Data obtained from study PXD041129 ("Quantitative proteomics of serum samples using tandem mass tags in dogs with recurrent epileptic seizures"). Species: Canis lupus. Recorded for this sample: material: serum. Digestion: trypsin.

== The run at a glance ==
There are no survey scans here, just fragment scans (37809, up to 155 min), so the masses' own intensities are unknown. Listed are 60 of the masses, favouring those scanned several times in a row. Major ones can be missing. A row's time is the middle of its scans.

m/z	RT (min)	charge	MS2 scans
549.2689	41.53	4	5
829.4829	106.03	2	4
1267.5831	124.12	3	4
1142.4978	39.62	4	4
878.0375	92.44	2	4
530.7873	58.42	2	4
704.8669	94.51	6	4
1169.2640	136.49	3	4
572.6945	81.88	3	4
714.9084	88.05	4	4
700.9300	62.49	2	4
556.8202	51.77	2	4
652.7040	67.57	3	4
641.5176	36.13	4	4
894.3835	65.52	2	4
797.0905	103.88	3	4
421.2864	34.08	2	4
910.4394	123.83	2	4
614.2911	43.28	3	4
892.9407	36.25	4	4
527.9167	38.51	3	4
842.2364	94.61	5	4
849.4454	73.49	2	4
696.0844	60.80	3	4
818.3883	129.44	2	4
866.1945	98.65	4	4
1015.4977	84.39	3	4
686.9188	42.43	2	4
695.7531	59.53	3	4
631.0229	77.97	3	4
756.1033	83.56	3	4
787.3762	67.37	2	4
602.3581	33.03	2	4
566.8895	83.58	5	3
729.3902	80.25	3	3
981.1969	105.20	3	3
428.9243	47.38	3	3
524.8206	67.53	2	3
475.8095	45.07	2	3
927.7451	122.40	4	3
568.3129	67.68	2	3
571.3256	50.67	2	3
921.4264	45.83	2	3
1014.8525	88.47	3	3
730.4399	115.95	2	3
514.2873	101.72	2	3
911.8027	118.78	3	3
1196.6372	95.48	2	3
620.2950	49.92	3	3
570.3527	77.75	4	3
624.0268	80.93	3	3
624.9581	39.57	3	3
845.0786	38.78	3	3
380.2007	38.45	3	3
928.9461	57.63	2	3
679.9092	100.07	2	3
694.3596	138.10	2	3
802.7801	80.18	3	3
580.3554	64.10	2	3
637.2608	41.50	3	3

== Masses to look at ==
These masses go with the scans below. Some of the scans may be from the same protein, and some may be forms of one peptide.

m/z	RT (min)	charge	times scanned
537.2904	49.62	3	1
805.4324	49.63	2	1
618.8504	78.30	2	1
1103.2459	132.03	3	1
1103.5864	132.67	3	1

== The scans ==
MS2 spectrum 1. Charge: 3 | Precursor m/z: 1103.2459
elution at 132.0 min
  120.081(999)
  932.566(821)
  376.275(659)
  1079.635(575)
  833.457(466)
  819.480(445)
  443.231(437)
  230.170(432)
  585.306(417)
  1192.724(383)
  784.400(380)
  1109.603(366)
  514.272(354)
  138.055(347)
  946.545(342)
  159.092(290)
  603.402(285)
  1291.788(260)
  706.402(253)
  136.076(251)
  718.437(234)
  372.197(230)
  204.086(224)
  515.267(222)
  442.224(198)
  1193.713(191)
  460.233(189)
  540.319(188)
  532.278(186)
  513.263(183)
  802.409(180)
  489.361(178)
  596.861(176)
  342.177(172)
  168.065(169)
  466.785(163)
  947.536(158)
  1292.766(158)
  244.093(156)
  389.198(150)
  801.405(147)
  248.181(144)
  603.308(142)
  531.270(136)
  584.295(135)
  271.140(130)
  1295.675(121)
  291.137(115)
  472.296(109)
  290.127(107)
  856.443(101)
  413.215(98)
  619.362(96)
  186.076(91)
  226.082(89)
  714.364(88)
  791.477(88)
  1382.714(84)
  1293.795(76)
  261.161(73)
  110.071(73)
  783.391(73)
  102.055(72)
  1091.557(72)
Labelled peaks: 120.081 immonium F, 932.566 b6+, 376.275 y1+, 1079.635 b7+, 833.457 y5+, 819.480 b5+, 230.170 whole tag, 1192.724 b8+, 1109.603 y7+, 946.545 y6+, 159.092 immonium W, 603.402 y3+, 1291.788 b9+, 706.402 b4+, 136.076 immonium Y, 718.437 y4+, 489.361 y2+, 244.093 internal EN, 1295.675 y8+, 472.296 b2+, 619.362 b3+, 226.082 internal EN-H2O, 1382.714 y9+, 261.161 internal LF, 102.055 immonium E
Peptide: (+229.16)-LEFSLLFLVFDENESWYIDDNIK(+229.16)
Confidence in the match: 99%
Close rivals: none close
Source protein: Ceruloplasmin (A0A8C0MN86)

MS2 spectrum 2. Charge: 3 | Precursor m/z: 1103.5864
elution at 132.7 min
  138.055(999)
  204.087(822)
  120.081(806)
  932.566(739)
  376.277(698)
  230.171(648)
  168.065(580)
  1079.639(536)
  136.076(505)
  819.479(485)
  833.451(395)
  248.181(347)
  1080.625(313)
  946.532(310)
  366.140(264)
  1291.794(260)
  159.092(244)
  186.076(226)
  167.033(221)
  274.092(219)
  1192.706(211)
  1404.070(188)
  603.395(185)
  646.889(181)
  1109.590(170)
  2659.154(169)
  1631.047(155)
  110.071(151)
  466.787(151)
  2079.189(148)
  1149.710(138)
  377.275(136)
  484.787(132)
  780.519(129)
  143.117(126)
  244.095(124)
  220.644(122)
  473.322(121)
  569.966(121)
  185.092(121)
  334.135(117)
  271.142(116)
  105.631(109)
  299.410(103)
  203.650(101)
Labelled peaks: 120.081 immonium F, 932.566 b6+, 376.277 y1+, 230.171 whole tag, 1079.639 b7+, 136.076 immonium Y, 819.479 b5+, 833.451 y5+, 946.532 y6+, 1291.794 b9+, 159.092 immonium W, 1192.706 b8+, 603.395 y3+, 1109.590 y7+
Peptide: (+229.16)-LEFSLLFLVFDENESWYIDDNIK(+229.16) at M+1
Confidence in the match: 85%
Close rivals: none of these (prob. 15%)
Source protein: Ceruloplasmin (A0A8C0MN86)

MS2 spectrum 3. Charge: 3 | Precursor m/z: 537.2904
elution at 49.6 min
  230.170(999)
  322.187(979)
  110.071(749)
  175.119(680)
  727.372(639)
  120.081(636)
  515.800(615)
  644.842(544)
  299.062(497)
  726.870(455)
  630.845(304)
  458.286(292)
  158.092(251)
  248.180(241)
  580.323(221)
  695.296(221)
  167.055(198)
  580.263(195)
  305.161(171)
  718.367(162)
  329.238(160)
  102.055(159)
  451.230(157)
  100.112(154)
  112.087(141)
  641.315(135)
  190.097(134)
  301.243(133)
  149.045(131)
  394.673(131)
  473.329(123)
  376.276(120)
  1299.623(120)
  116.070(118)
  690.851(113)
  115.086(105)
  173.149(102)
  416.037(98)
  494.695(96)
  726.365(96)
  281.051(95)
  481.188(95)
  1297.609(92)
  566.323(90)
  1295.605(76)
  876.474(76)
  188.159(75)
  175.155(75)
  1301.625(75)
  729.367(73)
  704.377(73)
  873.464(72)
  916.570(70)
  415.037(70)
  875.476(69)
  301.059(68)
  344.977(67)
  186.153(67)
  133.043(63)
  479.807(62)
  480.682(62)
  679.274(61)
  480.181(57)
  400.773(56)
Labelled peaks: 230.170 whole tag, 322.187 y2+, 175.119 y1+, 120.081 immonium F, 515.800 b5++, 644.842 b7++, 458.286 b4++, 158.092 y1-NH3+, 580.323 b6++, 695.296 y5+, 305.161 y2-NH3+, 329.238 b1+, 102.055 immonium E, 451.230 y3+, 112.087 immonium R-NH3, 641.315 y8++, 301.243 a1+, 400.773 b3++
Peptide: (+229.16)-VNK(+229.16)DDEEFR
Confidence in the match: 99%
Close rivals: none close
Source protein: Ceruloplasmin (A0A8C0MN86)

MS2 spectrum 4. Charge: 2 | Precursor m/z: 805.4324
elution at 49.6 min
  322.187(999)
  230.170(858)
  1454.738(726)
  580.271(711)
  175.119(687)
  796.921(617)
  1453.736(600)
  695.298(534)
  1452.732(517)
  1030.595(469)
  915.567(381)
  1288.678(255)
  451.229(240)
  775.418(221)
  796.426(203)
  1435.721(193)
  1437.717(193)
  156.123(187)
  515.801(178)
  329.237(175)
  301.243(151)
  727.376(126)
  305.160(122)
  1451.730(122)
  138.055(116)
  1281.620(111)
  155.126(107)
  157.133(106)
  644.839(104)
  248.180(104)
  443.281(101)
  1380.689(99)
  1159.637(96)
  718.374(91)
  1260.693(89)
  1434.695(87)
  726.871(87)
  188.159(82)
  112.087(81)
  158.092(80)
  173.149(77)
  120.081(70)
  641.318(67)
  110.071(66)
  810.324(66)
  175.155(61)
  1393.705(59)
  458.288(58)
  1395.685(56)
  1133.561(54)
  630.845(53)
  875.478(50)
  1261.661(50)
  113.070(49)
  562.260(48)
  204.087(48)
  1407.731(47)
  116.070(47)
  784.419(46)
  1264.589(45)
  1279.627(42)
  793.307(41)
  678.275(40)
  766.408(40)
Same neutral mass as scan 3, in a different charge state and at about the same time. Shared peaks include that scan's b4++, b5++, b7++, y1+, y2+, y3+, y5+ and y8++.
Labelled peaks: 322.187 y2+, 230.170 whole tag, 580.271 y4+, 175.119 y1+, 796.921 precursor-NH3++, 695.298 y5+, 1030.595 b5+, 915.567 b4+, 1288.678 b7+, 451.229 y3+, 796.426 precursor-H2O++, 515.801 b5++, 329.237 b1+, 301.243 a1+, 305.160 y2-NH3+, 1281.620 y8+, 644.839 b7++, 443.281 b2+, 1159.637 b6+, 718.374 b8++, 112.087 immonium R-NH3, 158.092 y1-NH3+, 120.081 immonium F, 641.318 y8++, 810.324 y6+, 458.288 b4++, 562.260 y4-H2O+, 1264.589 y8-NH3+, 793.307 y6-NH3+, 678.275 y5-NH3+
Peptide: (+229.16)-VNK(+229.16)DDEEFR
Confidence in the match: 99%
Close rivals: none close
Source protein: Ceruloplasmin (A0A8C0MN86)

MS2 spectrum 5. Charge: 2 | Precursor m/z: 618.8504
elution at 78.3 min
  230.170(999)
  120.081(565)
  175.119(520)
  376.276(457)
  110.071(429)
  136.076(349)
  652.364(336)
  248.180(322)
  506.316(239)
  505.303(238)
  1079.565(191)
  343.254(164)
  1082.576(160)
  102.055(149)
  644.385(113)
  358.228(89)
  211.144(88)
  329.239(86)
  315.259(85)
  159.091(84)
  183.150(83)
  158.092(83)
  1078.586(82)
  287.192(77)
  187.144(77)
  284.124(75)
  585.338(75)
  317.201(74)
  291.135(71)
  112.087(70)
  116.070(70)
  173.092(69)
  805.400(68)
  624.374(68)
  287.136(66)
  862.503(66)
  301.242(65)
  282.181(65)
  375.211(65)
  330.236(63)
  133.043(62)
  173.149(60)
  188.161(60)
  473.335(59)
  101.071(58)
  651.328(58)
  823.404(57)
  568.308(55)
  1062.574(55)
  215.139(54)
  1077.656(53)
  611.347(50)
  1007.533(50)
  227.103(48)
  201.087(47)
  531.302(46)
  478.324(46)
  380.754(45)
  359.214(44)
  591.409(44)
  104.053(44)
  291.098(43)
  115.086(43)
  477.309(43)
Labelled peaks: 230.170 whole tag, 120.081 immonium F, 175.119 y1+, 652.364 b4+, 505.303 b3+, 102.055 immonium E, 358.228 b2+, 158.092 y1-NH3+, 287.192 b1+, 585.338 y5+, 112.087 immonium R-NH3, 624.374 a4+, 287.136 y2-NH3+, 862.503 b6+, 282.181 internal PLA, 330.236 a2+, 568.308 y5-NH3+, 1062.574 b8+, 477.309 a3+
Peptide: (+229.16)-GAFFPLAER
Confidence in the match: 99%
Close rivals: none close
Source protein: Phospholipid transfer protein (PLTP, A0A8C0Q570)

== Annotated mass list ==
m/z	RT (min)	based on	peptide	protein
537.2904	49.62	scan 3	(+229.16)-VNK(+229.16)DDEEFR	Ceruloplasmin (A0A8C0MN86)
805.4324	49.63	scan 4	(+229.16)-VNK(+229.16)DDEEFR	Ceruloplasmin (A0A8C0MN86)
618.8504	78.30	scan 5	(+229.16)-GAFFPLAER	PLTP
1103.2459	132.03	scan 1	(+229.16)-LEFSLLFLVFDENESWYIDDNIK(+229.16)	Ceruloplasmin (A0A8C0MN86)
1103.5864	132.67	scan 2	(+229.16)-LEFSLLFLVFDENESWYIDDNIK(+229.16) at M+1	Ceruloplasmin (A0A8C0MN86)

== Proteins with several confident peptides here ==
- Scans 1, 2, 3 and 4: 2 peptides of Ceruloplasmin (A0A8C0MN86). These scans cover residues 914-936 and 945-953 of its 1065 residues.